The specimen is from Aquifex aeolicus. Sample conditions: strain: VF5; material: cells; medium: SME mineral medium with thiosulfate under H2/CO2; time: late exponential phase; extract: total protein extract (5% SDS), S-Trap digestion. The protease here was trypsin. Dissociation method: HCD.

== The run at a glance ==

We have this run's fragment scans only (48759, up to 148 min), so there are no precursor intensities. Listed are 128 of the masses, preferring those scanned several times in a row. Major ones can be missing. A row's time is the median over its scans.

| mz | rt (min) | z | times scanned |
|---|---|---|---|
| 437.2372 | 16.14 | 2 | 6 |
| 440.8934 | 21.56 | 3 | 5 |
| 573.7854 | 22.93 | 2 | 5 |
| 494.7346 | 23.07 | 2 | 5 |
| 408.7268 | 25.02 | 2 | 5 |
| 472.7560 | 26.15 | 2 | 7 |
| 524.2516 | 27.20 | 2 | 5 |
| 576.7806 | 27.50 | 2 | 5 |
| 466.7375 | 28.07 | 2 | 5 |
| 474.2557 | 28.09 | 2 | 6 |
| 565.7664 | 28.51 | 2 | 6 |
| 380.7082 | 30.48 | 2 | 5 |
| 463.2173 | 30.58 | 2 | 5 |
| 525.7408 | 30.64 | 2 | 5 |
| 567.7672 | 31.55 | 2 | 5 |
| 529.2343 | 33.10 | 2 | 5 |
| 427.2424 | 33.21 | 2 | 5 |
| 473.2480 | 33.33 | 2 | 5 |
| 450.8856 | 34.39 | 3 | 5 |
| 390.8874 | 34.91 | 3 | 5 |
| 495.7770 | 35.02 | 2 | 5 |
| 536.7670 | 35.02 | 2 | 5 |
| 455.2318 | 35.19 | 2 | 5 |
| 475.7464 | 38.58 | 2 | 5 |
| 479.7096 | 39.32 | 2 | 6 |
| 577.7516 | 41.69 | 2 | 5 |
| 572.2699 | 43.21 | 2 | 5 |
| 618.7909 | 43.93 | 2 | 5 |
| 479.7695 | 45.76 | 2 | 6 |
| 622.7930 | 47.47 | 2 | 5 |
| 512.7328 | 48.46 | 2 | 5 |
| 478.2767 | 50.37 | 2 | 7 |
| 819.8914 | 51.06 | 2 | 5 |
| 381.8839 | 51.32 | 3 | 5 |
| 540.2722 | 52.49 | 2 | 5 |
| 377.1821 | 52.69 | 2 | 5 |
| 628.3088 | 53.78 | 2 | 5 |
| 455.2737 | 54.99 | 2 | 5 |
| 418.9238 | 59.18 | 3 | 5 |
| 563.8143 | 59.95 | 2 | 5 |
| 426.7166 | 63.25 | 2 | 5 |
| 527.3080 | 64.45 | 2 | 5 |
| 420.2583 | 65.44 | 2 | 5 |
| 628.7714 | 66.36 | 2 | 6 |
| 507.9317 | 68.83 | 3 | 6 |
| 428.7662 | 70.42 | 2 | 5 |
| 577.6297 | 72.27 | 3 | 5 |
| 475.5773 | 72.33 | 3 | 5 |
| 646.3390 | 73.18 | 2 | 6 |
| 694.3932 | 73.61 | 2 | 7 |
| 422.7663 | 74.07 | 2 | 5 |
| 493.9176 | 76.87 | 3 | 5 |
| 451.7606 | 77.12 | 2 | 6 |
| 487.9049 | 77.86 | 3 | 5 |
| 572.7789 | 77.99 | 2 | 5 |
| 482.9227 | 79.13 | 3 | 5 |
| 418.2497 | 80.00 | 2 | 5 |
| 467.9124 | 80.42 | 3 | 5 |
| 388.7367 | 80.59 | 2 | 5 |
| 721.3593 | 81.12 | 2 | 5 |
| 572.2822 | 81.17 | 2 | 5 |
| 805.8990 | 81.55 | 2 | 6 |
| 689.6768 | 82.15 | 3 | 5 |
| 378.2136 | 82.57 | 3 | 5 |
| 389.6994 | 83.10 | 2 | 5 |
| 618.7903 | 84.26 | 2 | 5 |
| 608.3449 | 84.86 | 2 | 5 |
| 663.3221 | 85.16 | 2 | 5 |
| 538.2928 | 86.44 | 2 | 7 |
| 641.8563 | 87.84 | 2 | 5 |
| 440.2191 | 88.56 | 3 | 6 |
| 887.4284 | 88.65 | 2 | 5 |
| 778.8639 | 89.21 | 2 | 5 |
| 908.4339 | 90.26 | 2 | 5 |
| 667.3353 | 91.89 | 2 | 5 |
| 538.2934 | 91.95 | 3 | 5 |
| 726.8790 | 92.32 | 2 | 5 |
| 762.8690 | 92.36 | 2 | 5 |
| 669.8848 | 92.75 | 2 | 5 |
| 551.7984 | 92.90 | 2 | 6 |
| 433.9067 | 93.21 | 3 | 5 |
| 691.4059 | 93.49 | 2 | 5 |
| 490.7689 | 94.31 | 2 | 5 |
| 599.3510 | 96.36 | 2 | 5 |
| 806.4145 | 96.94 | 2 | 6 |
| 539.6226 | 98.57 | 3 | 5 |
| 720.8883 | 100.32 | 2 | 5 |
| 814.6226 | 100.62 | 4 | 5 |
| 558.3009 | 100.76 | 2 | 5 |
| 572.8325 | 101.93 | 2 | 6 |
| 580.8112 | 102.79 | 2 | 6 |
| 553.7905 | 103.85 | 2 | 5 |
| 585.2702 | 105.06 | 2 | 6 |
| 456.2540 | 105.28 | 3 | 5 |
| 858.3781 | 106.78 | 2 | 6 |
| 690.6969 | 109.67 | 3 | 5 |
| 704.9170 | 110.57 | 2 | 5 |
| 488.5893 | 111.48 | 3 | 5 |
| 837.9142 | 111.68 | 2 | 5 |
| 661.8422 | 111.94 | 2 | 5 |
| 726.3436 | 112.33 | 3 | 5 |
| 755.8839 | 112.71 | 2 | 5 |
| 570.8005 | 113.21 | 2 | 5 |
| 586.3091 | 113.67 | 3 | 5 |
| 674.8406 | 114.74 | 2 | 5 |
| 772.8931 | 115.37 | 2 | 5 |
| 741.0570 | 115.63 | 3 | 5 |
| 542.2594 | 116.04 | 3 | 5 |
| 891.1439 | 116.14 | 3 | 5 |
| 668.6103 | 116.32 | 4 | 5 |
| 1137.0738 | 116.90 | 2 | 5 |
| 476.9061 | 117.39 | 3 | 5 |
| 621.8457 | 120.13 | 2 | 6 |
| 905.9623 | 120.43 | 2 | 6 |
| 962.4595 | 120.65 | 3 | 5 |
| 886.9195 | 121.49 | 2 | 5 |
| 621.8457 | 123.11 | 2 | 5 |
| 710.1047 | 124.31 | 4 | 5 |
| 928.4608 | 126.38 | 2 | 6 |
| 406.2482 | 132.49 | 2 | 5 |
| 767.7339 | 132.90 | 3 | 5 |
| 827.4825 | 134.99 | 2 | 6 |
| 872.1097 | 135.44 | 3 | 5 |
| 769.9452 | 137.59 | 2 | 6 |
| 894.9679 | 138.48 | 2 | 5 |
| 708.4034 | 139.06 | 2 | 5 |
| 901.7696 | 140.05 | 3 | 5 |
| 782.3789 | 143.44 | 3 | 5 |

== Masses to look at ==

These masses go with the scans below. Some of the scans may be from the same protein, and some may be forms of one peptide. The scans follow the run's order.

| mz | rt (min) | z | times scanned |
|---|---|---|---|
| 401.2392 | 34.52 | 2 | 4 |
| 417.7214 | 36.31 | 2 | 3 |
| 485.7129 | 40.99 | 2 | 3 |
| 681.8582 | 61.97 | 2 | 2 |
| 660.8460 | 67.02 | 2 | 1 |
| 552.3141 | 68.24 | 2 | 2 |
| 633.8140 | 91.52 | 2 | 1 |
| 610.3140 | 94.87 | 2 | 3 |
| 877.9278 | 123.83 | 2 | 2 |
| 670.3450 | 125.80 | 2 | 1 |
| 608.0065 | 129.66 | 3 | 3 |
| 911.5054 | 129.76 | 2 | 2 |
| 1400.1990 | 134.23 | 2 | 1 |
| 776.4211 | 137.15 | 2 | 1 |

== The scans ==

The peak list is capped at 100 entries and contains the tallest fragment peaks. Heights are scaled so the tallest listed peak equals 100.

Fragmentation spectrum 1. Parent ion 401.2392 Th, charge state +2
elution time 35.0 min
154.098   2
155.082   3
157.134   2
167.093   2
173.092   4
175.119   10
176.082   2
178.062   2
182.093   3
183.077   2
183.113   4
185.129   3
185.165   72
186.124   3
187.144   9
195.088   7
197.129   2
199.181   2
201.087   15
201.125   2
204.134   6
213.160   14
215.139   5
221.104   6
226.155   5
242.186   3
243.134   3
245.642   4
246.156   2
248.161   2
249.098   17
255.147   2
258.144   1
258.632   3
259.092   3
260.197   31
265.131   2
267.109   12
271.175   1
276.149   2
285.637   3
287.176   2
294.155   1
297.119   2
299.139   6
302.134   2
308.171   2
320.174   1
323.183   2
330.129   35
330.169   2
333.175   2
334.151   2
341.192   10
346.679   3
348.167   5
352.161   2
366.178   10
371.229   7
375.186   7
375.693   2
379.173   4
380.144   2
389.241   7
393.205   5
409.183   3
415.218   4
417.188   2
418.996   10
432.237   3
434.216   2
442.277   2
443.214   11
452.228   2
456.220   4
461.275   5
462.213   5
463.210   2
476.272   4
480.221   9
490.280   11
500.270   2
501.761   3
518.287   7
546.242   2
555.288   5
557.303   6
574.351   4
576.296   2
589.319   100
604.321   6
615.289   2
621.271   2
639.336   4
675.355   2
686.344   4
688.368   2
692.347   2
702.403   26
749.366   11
Peaks accounted for: 185.165 is a2, 213.160 is b2, 242.186 is y2-H2O, 260.197 is y2, 330.129 is int AEE, 371.229 is y3-H2O, 389.241 is y3, 443.214 is int LAEE, 500.270 is y4-H2O, 518.287 is y4, 589.319 is y5, 702.403 is y6
Candidates, best first:
#1 VLAEELK	0.65
#2 VIAEEIK	0.35
Mass alone cannot separate the I and L versions.
Likely co-fragmented peptide: EHVNVGTIGHVDHGK, 4+, precursor 400.46. Ions: 204.134 is y2, 267.109 is b2, 341.192 is y3, 366.178 is b3, 456.220 is y4, 480.221 is b4, 555.288 is y5, 692.347 is y6, 749.366 is y7

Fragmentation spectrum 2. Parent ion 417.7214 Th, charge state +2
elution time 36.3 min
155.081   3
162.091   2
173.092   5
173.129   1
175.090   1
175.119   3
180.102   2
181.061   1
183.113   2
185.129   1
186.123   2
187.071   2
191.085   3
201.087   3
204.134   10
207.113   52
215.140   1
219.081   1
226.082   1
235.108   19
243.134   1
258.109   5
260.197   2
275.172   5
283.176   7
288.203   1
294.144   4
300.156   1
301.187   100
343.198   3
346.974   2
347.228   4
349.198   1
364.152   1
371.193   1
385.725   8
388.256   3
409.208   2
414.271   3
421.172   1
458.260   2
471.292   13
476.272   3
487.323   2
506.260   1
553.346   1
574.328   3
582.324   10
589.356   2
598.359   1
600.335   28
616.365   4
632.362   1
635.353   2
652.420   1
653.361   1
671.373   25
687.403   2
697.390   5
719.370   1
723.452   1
Peaks accounted for: 155.081 is int PG, 173.092 is int AE-CO, 186.123 is y2-H2O, 187.071 is int EG, 201.087 is int AE, 204.134 is y2, 207.113 is a2, 235.108 is b2, 258.109 is int AEG, 283.176 is y3-H2O, 300.156 is int EGL, 301.187 is y3, 364.152 is b3, 371.193 is int AEGL, 409.208 is p-NH3++, 414.271 is y4, 421.172 is b4, 471.292 is y5, 582.324 is y6-H2O, 600.335 is y6, 653.361 is y7-H2O, 671.373 is y7
Candidates, best first:
#1 YAEGLPGK	0.99

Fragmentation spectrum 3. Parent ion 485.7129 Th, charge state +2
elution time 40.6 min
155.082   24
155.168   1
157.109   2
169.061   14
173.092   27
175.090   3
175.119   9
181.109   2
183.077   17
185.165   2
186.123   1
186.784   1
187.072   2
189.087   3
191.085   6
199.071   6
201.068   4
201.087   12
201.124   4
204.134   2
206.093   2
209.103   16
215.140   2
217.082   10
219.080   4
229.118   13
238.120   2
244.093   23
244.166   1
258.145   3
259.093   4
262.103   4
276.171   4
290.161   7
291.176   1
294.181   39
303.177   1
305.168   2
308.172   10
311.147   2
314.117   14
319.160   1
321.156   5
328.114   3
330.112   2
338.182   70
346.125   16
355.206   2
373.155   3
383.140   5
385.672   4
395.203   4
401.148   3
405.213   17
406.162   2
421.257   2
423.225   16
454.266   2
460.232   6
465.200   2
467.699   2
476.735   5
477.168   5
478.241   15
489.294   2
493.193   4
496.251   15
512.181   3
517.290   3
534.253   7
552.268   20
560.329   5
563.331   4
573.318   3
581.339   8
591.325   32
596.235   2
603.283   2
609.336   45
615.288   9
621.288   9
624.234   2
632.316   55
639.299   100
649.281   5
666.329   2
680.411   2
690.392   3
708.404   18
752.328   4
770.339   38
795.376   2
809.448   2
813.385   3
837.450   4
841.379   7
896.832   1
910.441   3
Peaks accounted for: 173.092 is a2, 183.077 is b2-H2O, 201.087 is b2, 276.171 is y2-H2O, 294.181 is y2, 311.147 is y5-H2O++, 314.117 is b3-H2O, 328.114 is int SEE-H2O, 346.125 is int SEE, 385.672 is y6++, 401.148 is b4-H2O, 405.213 is y3-H2O, 406.162 is int EEF, 423.225 is y3, 477.168 is int MSEE, 493.193 is int SEEF, 534.253 is y4-H2O, 552.268 is y4, 621.288 is y5-H2O, 639.299 is y5, 752.328 is y6-H2O, 770.339 is y6, 841.379 is y7
Candidates, best first:
#1 EAMSEEFK	0.99

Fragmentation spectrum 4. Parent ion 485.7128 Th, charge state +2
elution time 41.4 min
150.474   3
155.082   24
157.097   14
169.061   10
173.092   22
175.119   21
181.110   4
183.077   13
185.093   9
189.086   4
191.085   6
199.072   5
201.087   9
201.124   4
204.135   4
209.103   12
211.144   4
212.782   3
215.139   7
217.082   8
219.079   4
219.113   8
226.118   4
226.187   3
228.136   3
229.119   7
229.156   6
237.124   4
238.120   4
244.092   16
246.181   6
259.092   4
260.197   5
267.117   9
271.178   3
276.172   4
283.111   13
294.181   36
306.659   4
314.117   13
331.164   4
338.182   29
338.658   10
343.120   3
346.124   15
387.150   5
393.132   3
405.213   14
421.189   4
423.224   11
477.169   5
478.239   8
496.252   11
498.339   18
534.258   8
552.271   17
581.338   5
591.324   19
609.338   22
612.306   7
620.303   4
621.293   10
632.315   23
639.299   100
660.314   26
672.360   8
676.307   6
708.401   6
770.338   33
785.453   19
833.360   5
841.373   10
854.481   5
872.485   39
The same precursor as scan 3. Recurring here: scan 3's b2, y2, y3, y4, y5, y6 and y7.
Peaks accounted for: 173.092 is a2, 183.077 is b2-H2O, 201.087 is b2, 276.172 is y2-H2O, 294.181 is y2, 314.117 is b3-H2O, 346.124 is int SEE, 405.213 is y3-H2O, 421.189 is y7++, 423.224 is y3, 534.258 is y4-H2O, 552.271 is y4, 621.293 is y5-H2O, 639.299 is y5, 770.338 is y6, 841.373 is y7
Candidates, best first:
#1 EAMSEEFK	0.99

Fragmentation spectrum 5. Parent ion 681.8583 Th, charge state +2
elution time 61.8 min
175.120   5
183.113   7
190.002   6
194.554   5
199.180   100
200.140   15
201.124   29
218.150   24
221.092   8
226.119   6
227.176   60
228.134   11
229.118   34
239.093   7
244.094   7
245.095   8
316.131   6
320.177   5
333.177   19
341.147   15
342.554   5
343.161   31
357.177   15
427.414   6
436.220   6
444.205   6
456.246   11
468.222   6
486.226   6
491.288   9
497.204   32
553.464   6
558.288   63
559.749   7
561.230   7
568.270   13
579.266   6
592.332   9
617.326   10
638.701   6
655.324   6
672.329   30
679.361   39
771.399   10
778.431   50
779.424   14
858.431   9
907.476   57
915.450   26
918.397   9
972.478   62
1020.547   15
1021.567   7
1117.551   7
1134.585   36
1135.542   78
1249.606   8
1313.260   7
Peaks accounted for: 200.140 is y2-H2O, 201.124 is a2, 218.150 is y2, 229.118 is b2, 343.161 is b3, 357.177 is int ENL, 456.246 is b4, 491.288 is y5, 568.270 is b5-NH3, 592.332 is y6, 679.361 is y7, 771.399 is b7, 778.431 is y8, 907.476 is y9, 1020.547 is y10, 1134.585 is y11
Candidates, best first:
#1 VENLEVSTSSVAK	0.99

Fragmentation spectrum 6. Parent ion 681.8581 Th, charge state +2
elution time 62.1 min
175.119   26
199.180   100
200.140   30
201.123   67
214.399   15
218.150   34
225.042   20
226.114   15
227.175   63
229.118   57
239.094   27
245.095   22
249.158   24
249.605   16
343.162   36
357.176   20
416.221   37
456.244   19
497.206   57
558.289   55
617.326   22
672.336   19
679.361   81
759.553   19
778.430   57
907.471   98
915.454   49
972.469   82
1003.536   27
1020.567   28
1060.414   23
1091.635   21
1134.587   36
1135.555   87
Same precursor as scan 5 and at about the same time. Shared peaks include scan 5's b2, b3, b4, y2, y7, y8 and y9.
Peaks accounted for: 200.140 is y2-H2O, 201.123 is a2, 218.150 is y2, 229.118 is b2, 343.162 is b3, 357.176 is int ENL, 456.244 is b4, 679.361 is y7, 778.430 is y8, 907.471 is y9, 1003.536 is y10-NH3
Candidates, best first:
#1 VENLEVSTSSVAK	0.99

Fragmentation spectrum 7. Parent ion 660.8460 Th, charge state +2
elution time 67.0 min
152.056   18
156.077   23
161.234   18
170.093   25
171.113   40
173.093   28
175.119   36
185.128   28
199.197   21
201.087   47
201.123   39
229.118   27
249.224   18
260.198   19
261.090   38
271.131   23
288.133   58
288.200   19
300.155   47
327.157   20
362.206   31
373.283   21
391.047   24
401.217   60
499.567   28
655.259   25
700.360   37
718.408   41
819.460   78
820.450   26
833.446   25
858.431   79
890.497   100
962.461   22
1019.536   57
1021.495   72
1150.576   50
Peaks accounted for: 171.113 is b2, 362.206 is y3, 718.408 is y7, 819.460 is y8, 890.497 is y9, 1019.536 is y10, 1150.576 is y11
Candidates, best first:
#1 AVMEATGSVLTNK	0.99

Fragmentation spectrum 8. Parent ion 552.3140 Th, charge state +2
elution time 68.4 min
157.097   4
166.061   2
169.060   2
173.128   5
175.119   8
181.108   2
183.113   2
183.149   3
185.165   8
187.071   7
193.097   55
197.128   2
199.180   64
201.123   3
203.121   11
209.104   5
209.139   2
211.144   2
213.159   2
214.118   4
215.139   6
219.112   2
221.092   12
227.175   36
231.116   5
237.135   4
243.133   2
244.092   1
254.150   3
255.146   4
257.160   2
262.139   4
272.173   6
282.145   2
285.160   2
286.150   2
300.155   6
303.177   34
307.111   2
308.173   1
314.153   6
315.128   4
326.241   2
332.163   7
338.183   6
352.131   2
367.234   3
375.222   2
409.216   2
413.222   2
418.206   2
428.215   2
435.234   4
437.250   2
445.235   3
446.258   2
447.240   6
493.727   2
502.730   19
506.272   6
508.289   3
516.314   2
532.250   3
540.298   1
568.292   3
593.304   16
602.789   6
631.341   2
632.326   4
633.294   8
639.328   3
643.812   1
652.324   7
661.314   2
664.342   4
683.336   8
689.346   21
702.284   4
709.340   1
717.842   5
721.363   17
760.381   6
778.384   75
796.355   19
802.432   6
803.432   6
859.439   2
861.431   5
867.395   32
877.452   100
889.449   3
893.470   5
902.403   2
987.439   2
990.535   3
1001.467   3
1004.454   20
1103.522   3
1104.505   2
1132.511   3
Peaks accounted for: 157.097 is int VG, 175.119 is y1, 185.165 is int IV-CO, 199.180 is a2, 213.159 is int IV, 214.118 is int VGG, 227.175 is b2, 255.146 is y2-NH3, 272.173 is y2, 326.241 is b3, 418.206 is y3-NH3, 435.234 is y3, 506.272 is y4, 593.304 is y5, 664.342 is y6, 721.363 is y7, 778.384 is y8, 859.439 is y9-H2O, 877.452 is y9, 990.535 is y10
Candidates, best first:
#1 LIVGGASAYPR	0.99
Likely co-fragmented peptide: GYMVTVHAYTNDQR, 3+, precursor 552.26. Ions: 221.092 is b2, 303.177 is y2, 352.131 is b3, 532.250 is y4, 633.294 is y5, 796.355 is y6, 867.395 is y7, 1004.454 is y8, 1103.522 is y9

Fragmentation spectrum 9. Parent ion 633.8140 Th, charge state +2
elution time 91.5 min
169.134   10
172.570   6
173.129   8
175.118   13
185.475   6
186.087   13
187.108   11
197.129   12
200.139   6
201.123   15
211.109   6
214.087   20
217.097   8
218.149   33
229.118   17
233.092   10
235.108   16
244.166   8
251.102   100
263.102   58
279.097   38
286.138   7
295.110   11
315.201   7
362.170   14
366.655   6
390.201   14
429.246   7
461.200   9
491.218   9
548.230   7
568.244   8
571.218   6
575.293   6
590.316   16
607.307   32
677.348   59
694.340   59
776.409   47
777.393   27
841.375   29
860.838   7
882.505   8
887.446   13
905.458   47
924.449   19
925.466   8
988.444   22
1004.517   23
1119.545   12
Peaks accounted for: 200.139 is y2-H2O, 201.123 is y2-NH3, 218.149 is y2, 235.108 is a2, 263.102 is b2, 286.138 is int IGD, 362.170 is b3, 390.201 is y4, 491.218 is b4, 590.316 is y6, 677.348 is y7, 776.409 is y8, 887.446 is y9-H2O, 905.458 is y9, 1004.517 is y10, 1119.545 is y11
Candidates, best first:
#1 FDVEVSSIGDAK	0.99
Likely co-fragmented peptide: DYFM[Oxidation]SPYEAK, 2+, precursor 633.77. Ions: 279.097 is b2, 607.307 is y5, 694.340 is y6, 841.375 is y7, 988.444 is y8

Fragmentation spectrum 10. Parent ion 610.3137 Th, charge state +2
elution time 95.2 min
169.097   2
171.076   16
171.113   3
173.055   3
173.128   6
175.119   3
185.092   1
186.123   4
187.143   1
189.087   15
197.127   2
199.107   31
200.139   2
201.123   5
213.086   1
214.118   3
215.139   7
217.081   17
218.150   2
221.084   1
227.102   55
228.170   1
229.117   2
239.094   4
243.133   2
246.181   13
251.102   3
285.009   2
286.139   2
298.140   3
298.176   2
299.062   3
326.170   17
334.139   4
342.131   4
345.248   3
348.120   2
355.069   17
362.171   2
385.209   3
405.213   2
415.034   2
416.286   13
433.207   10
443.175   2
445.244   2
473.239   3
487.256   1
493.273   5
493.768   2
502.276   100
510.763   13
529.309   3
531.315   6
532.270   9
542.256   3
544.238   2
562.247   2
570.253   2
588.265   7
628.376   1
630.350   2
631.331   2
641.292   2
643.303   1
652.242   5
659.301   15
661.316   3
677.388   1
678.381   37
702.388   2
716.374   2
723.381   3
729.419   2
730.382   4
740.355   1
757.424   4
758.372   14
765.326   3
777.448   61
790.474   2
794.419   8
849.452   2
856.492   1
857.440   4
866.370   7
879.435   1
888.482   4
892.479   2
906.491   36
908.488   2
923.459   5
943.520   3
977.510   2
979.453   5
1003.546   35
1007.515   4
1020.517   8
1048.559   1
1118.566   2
Peaks accounted for: 171.113 is int AV, 185.092 is int DP-CO, 189.087 is a2, 199.107 is int PE-CO, 201.123 is int EV-CO, 213.086 is int DP, 217.081 is b2, 227.102 is int PE, 228.170 is y2-H2O, 229.117 is int EV, 246.181 is y2, 286.139 is a3, 326.170 is int PEV, 334.139 is int FDA, 342.131 is int DPE, 345.248 is y3, 362.171 is int VFD, 385.209 is int DAVV, 416.286 is y4, 433.207 is int VFDA, 443.175 is b4, 473.239 is int PEVF, 493.273 is y9-H2O++, 502.276 is y9++, 531.315 is y5, 588.265 is int PEVFD, 659.301 is int PEVFDA, 678.381 is y6, 777.448 is y7, 888.482 is y8-H2O, 906.491 is y8, 1003.546 is y9, 1118.566 is y10
Candidates, best first:
#1 TDPEVFDAVVK	0.99

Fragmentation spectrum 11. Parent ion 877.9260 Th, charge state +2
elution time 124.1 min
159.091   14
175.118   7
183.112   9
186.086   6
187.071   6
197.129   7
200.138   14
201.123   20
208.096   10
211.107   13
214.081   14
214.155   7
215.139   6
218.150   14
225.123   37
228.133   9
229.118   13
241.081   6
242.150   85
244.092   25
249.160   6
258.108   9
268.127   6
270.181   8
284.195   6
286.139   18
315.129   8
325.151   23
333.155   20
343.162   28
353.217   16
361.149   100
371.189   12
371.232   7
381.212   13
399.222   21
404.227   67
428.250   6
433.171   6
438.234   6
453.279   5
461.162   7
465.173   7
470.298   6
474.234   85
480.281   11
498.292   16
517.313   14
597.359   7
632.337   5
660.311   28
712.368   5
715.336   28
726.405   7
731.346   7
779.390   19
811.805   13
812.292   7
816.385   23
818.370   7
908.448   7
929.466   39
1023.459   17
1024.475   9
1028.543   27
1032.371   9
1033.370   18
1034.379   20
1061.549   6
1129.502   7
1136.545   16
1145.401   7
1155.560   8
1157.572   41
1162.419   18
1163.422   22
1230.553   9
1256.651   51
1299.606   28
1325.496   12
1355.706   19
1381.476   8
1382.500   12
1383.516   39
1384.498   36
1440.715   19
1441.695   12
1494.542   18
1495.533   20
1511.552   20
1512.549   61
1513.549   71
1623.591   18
Peaks accounted for: 200.138 is y2-H2O, 201.123 is a2, 211.107 is b2-H2O, 218.150 is y2, 229.118 is b2, 325.151 is b3-H2O, 343.162 is b3, 438.234 is b4-H2O, 779.390 is y7, 1023.459 is y9, 1136.545 is y10, 1299.606 is y11
Candidates, best first:
#1 EVNIYLDEPDFTTAK	0.90

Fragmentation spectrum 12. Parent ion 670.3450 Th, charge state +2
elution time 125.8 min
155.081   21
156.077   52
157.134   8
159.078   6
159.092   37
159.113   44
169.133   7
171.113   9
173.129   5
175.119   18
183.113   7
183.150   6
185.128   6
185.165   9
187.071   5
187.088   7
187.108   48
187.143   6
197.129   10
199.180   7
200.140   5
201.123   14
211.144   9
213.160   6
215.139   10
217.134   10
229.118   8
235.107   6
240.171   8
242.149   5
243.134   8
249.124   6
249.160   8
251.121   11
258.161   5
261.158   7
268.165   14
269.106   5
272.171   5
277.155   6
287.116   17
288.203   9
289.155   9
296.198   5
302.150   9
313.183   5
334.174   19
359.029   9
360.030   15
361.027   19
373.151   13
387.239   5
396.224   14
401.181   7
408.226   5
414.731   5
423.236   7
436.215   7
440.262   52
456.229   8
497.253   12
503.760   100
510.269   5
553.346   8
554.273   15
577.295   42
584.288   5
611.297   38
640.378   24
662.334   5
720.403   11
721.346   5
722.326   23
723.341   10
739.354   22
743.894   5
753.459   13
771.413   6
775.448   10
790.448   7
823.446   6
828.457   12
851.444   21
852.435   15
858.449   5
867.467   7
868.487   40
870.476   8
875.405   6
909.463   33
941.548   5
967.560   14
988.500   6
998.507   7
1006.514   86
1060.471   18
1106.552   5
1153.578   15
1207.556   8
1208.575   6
Peaks accounted for: 155.081 is int PG, 156.077 is y1, 159.113 is a2, 171.113 is int GI, 183.150 is int PL-CO, 187.108 is b2, 211.144 is int PL, 242.149 is int IQ, 268.165 is int PGI, 269.106 is y2-H2O, 287.116 is y2, 302.150 is int FPG, 334.174 is b3, 396.224 is int PGIQ, 497.253 is y4, 503.760 is y10++, 510.269 is int PGIQGG, 554.273 is y5, 577.295 is y11++, 611.297 is y6, 722.326 is y7-NH3, 739.354 is y7, 852.435 is y8, 909.463 is y9, 1006.514 is y10, 1153.578 is y11
Candidates, best first:
#1 SVFPGIQGGPLMH	0.99

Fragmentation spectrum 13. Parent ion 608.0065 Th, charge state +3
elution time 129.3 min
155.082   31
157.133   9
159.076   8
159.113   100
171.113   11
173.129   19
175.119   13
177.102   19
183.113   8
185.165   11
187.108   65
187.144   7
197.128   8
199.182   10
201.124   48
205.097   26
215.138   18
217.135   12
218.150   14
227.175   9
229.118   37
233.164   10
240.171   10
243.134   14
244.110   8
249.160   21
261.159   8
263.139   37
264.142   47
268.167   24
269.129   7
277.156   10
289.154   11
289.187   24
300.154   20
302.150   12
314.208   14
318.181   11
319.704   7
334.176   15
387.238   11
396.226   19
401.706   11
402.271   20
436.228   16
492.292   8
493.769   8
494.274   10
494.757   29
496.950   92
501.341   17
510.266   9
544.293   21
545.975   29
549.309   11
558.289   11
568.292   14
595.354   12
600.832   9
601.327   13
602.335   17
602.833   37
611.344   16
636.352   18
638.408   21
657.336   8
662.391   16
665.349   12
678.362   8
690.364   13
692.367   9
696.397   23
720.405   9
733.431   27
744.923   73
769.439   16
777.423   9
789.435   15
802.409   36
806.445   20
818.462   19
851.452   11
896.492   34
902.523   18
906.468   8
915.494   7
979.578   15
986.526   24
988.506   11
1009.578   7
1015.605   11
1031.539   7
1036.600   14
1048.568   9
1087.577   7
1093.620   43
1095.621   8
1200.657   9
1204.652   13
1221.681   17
Compared with scan 12, this peptide measures about 482.32 Da heavier. Recurring here: that scan's b2 and b3. Moved by the same mass: scan 12's y2 to 769.439 (y7 here), y4 to 979.578 (y9 here), y5 to 1036.600 (y10 here), y6 to 1093.620 (y11 here), y7 to 1221.681 (y12 here).
Peaks accounted for: 159.113 is a2, 187.108 is b2, 201.124 is y2-NH3, 218.150 is y2, 268.167 is int PGI, 289.187 is y3, 302.150 is int FPG, 319.704 is y6++, 334.176 is b3, 396.226 is int PGIQ, 402.271 is y4, 496.950 is y15+++, 501.341 is y5, 510.266 is int PGIQGG, 545.975 is y16+++, 602.335 is p-NH3+++, 602.833 is y12-NH3++, 611.344 is y12++, 696.397 is y14++, 744.923 is y15++, 769.439 is y7, 818.462 is y16++, 979.578 is y9, 1036.600 is y10, 1093.620 is y11, 1204.652 is y12-NH3, 1221.681 is y12
Candidates, best first:
#1 SVFPGIQGGPLMHVIAAK	0.99

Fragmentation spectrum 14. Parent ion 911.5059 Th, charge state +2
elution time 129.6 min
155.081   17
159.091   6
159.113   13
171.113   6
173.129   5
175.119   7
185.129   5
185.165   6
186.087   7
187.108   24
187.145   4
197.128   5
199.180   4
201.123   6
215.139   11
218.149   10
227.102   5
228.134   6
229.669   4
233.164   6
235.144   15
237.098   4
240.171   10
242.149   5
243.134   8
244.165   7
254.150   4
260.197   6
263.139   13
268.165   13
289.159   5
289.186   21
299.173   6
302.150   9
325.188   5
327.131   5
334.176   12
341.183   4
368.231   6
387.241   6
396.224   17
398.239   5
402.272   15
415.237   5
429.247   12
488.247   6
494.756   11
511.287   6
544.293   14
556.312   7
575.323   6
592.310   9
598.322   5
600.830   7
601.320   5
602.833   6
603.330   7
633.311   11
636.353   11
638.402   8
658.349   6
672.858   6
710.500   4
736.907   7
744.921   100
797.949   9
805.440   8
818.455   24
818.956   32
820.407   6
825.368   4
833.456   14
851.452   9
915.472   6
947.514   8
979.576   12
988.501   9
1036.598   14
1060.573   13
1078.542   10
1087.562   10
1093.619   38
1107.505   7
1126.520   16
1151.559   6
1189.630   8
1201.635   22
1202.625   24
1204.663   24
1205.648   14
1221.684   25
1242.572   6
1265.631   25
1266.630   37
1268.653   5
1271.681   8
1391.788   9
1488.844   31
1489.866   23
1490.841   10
Same neutral mass as scan 13, at another charge and at about the same time. The peaks in common include scan 13's y3, y4, y9, y10, y11, y12, y15++ and y16++.
Peaks accounted for: 159.113 is a2, 187.108 is b2, 201.123 is y2-NH3, 218.149 is y2, 268.165 is int PGI, 289.186 is y3, 299.173 is int GIQ, 302.150 is int FPG, 325.188 is int GGPL, 334.176 is b3, 396.224 is int PGIQ, 402.272 is y4, 415.237 is int FPGI, 488.247 is b5, 602.833 is y12-NH3++, 603.330 is y12-NH3++ M+1, 638.402 is y6, 744.921 is y15++, 818.455 is y16++, 818.956 is y16++ M+1, 979.576 is y9, 1036.598 is y10, 1093.619 is y11, 1204.663 is y12-NH3, 1221.684 is y12, 1391.788 is y14, 1488.844 is y15
Candidates, best first:
#1 SVFPGIQGGPLMHVIAAK	0.99

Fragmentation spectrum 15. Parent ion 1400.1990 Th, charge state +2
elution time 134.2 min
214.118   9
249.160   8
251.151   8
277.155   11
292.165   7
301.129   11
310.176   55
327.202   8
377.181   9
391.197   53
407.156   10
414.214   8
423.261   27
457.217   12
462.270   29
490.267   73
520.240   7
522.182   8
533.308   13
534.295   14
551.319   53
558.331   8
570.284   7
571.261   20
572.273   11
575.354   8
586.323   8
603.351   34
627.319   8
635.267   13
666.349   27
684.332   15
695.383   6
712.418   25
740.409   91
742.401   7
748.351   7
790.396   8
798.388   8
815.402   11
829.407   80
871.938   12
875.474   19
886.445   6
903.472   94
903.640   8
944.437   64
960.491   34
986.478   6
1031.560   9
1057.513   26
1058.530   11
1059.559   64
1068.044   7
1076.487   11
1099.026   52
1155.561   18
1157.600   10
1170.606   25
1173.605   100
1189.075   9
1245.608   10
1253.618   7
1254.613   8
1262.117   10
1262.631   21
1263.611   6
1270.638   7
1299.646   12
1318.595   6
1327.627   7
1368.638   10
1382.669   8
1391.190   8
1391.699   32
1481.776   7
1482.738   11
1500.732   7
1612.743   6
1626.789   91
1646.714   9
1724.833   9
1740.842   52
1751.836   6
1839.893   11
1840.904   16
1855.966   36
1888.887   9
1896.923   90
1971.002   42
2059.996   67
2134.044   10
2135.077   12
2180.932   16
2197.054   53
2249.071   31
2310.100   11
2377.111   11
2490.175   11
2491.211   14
Peaks accounted for: 214.118 is int NV, 249.160 is a2, 251.151 is int IH, 277.155 is b2, 292.165 is y2-H2O, 301.129 is int HY, 310.176 is y2, 327.202 is int NVI, 377.181 is int YNV, 391.197 is b3, 407.156 is int YDQ, 414.214 is int IHY, 423.261 is y3, 457.217 is int HYGV, 462.270 is a4, 490.267 is b4, 520.240 is int YDQL, 522.182 is int DYDQ, 533.308 is y4-H2O, 534.295 is y4-NH3, 551.319 is y4, 575.354 is a5, 586.323 is b5-NH3, 603.351 is b5, 627.319 is b11-NH3++, 666.349 is y5, 712.418 is a6, 740.409 is b6, 815.402 is b14++, 829.407 is y6, 871.938 is b15++, 875.474 is a7, 886.445 is b7-NH3, 903.472 is b7, 944.437 is y7, 960.491 is b8, 1031.560 is a9, 1057.513 is y8, 1058.530 is b18-H2O++, 1059.559 is b9, 1099.026 is y18++, 1155.561 is y19++, 1170.606 is y9, 1173.605 is b10, 1189.075 is b20++, 1245.608 is b21++, 1253.618 is b11-NH3, 1254.613 is b11-NH3 M+1, 1262.117 is y21++, 1270.638 is b11, 1299.646 is y10, 1382.669 is b12-NH3, 1391.190 is p-H2O++, 1391.699 is p-NH3++, 1482.738 is b13-H2O, 1500.732 is b13, 1612.743 is b14-NH3, 1626.789 is y13, 1740.842 is y14, 1839.893 is y15, 1840.904 is y15 M+1, 1855.966 is b16, 1896.923 is y16, 1971.002 is b17, 2059.996 is y17, 2134.044 is b18, 2197.054 is y18, 2249.071 is b19, 2310.100 is y19, 2377.111 is b20
Candidates, best first:
#1 LYNVIHYGVNPETELIDYDQLYK	0.99

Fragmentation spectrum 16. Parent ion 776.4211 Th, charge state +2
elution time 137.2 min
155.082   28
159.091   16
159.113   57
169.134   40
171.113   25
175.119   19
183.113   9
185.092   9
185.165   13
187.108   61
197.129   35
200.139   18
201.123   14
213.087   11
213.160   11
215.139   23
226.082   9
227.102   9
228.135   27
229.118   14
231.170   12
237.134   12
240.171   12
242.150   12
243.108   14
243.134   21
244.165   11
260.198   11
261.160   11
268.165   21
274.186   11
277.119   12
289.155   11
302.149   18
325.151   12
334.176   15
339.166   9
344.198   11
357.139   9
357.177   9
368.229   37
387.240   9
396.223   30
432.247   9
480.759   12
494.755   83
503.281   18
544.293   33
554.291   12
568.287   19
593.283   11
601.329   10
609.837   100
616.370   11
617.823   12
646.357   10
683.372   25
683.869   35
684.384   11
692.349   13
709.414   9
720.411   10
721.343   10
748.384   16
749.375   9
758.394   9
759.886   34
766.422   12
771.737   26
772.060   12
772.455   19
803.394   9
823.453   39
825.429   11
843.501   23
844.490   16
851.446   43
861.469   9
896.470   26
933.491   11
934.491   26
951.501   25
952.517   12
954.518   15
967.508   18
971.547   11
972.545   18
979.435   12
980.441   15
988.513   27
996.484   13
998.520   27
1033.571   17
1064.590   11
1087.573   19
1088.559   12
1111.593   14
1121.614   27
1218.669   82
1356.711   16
Relative to scan 12, the neutral mass is about 212.15 Da heavier. Recurring here: scan 12's b2 and b3. Moved by the same mass: that scan's y1 to 368.229 (y3 here), y4 to 709.414 (y6 here), y5 to 766.422 (y7 here), y6 to 823.453 (y8 here), y7 to 951.501 (y9 here).
Peaks accounted for: 159.113 is a2, 187.108 is b2, 213.160 is y2-H2O, 231.170 is y2, 243.108 is int QGG, 268.165 is int PGI, 302.149 is int FPG, 334.176 is b3, 344.198 is int VFP, 368.229 is y3, 396.223 is int PGIQ, 601.329 is b6, 609.837 is y12++, 683.372 is y13++, 683.869 is y13++ M+1, 709.414 is y6, 766.422 is y7, 823.453 is y8, 825.429 is b9-H2O, 934.491 is y9-NH3, 951.501 is y9, 1064.590 is y10, 1121.614 is y11, 1218.669 is y12
Candidates, best first:
#1 SVFPGIQGGPLMHVI	0.99

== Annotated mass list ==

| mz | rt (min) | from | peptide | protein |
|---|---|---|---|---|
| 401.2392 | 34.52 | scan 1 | VLAEELK (I or L uncertain) | glyA |
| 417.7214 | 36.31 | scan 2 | YAEGLPGK | glyA |
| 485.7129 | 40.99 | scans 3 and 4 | EAMSEEFK | glyA |
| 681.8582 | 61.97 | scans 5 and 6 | VENLEVSTSSVAK | flgI |
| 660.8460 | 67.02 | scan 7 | AVMEATGSVLTNK | glyA |
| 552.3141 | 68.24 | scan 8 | LIVGGASAYPR | glyA |
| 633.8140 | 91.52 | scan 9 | FDVEVSSIGDAK | flgI |
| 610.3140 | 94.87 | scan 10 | TDPEVFDAVVK | glyA |
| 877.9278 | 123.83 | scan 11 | EVNIYLDEPDFTTAK | flgI |
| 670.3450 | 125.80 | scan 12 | SVFPGIQGGPLMH | glyA |
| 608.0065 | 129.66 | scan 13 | SVFPGIQGGPLMHVIAAK | glyA |
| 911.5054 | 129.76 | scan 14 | SVFPGIQGGPLMHVIAAK | glyA |
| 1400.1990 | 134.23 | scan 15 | LYNVIHYGVNPETELIDYDQLYK | glyA |
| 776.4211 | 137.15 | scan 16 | SVFPGIQGGPLMHVI | glyA |

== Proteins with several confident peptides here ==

- Scans 1, 2, 3, 4, 7, 8, 10, 12, 13, 14, 15 and 16: 10 peptides of Serine hydroxymethyltransferase (glyA, O66776). These scans cover residues 7-17, 38-58, 135-157, 166-176, 249-266, 272-279 and 291-297 of its 428 residues.
- Scans 5, 6, 9 and 11: 3 peptides of Flagellar P-ring protein (flgI, O67608). These scans cover residues 103-114, 183-197 and 237-249 of its 360 residues.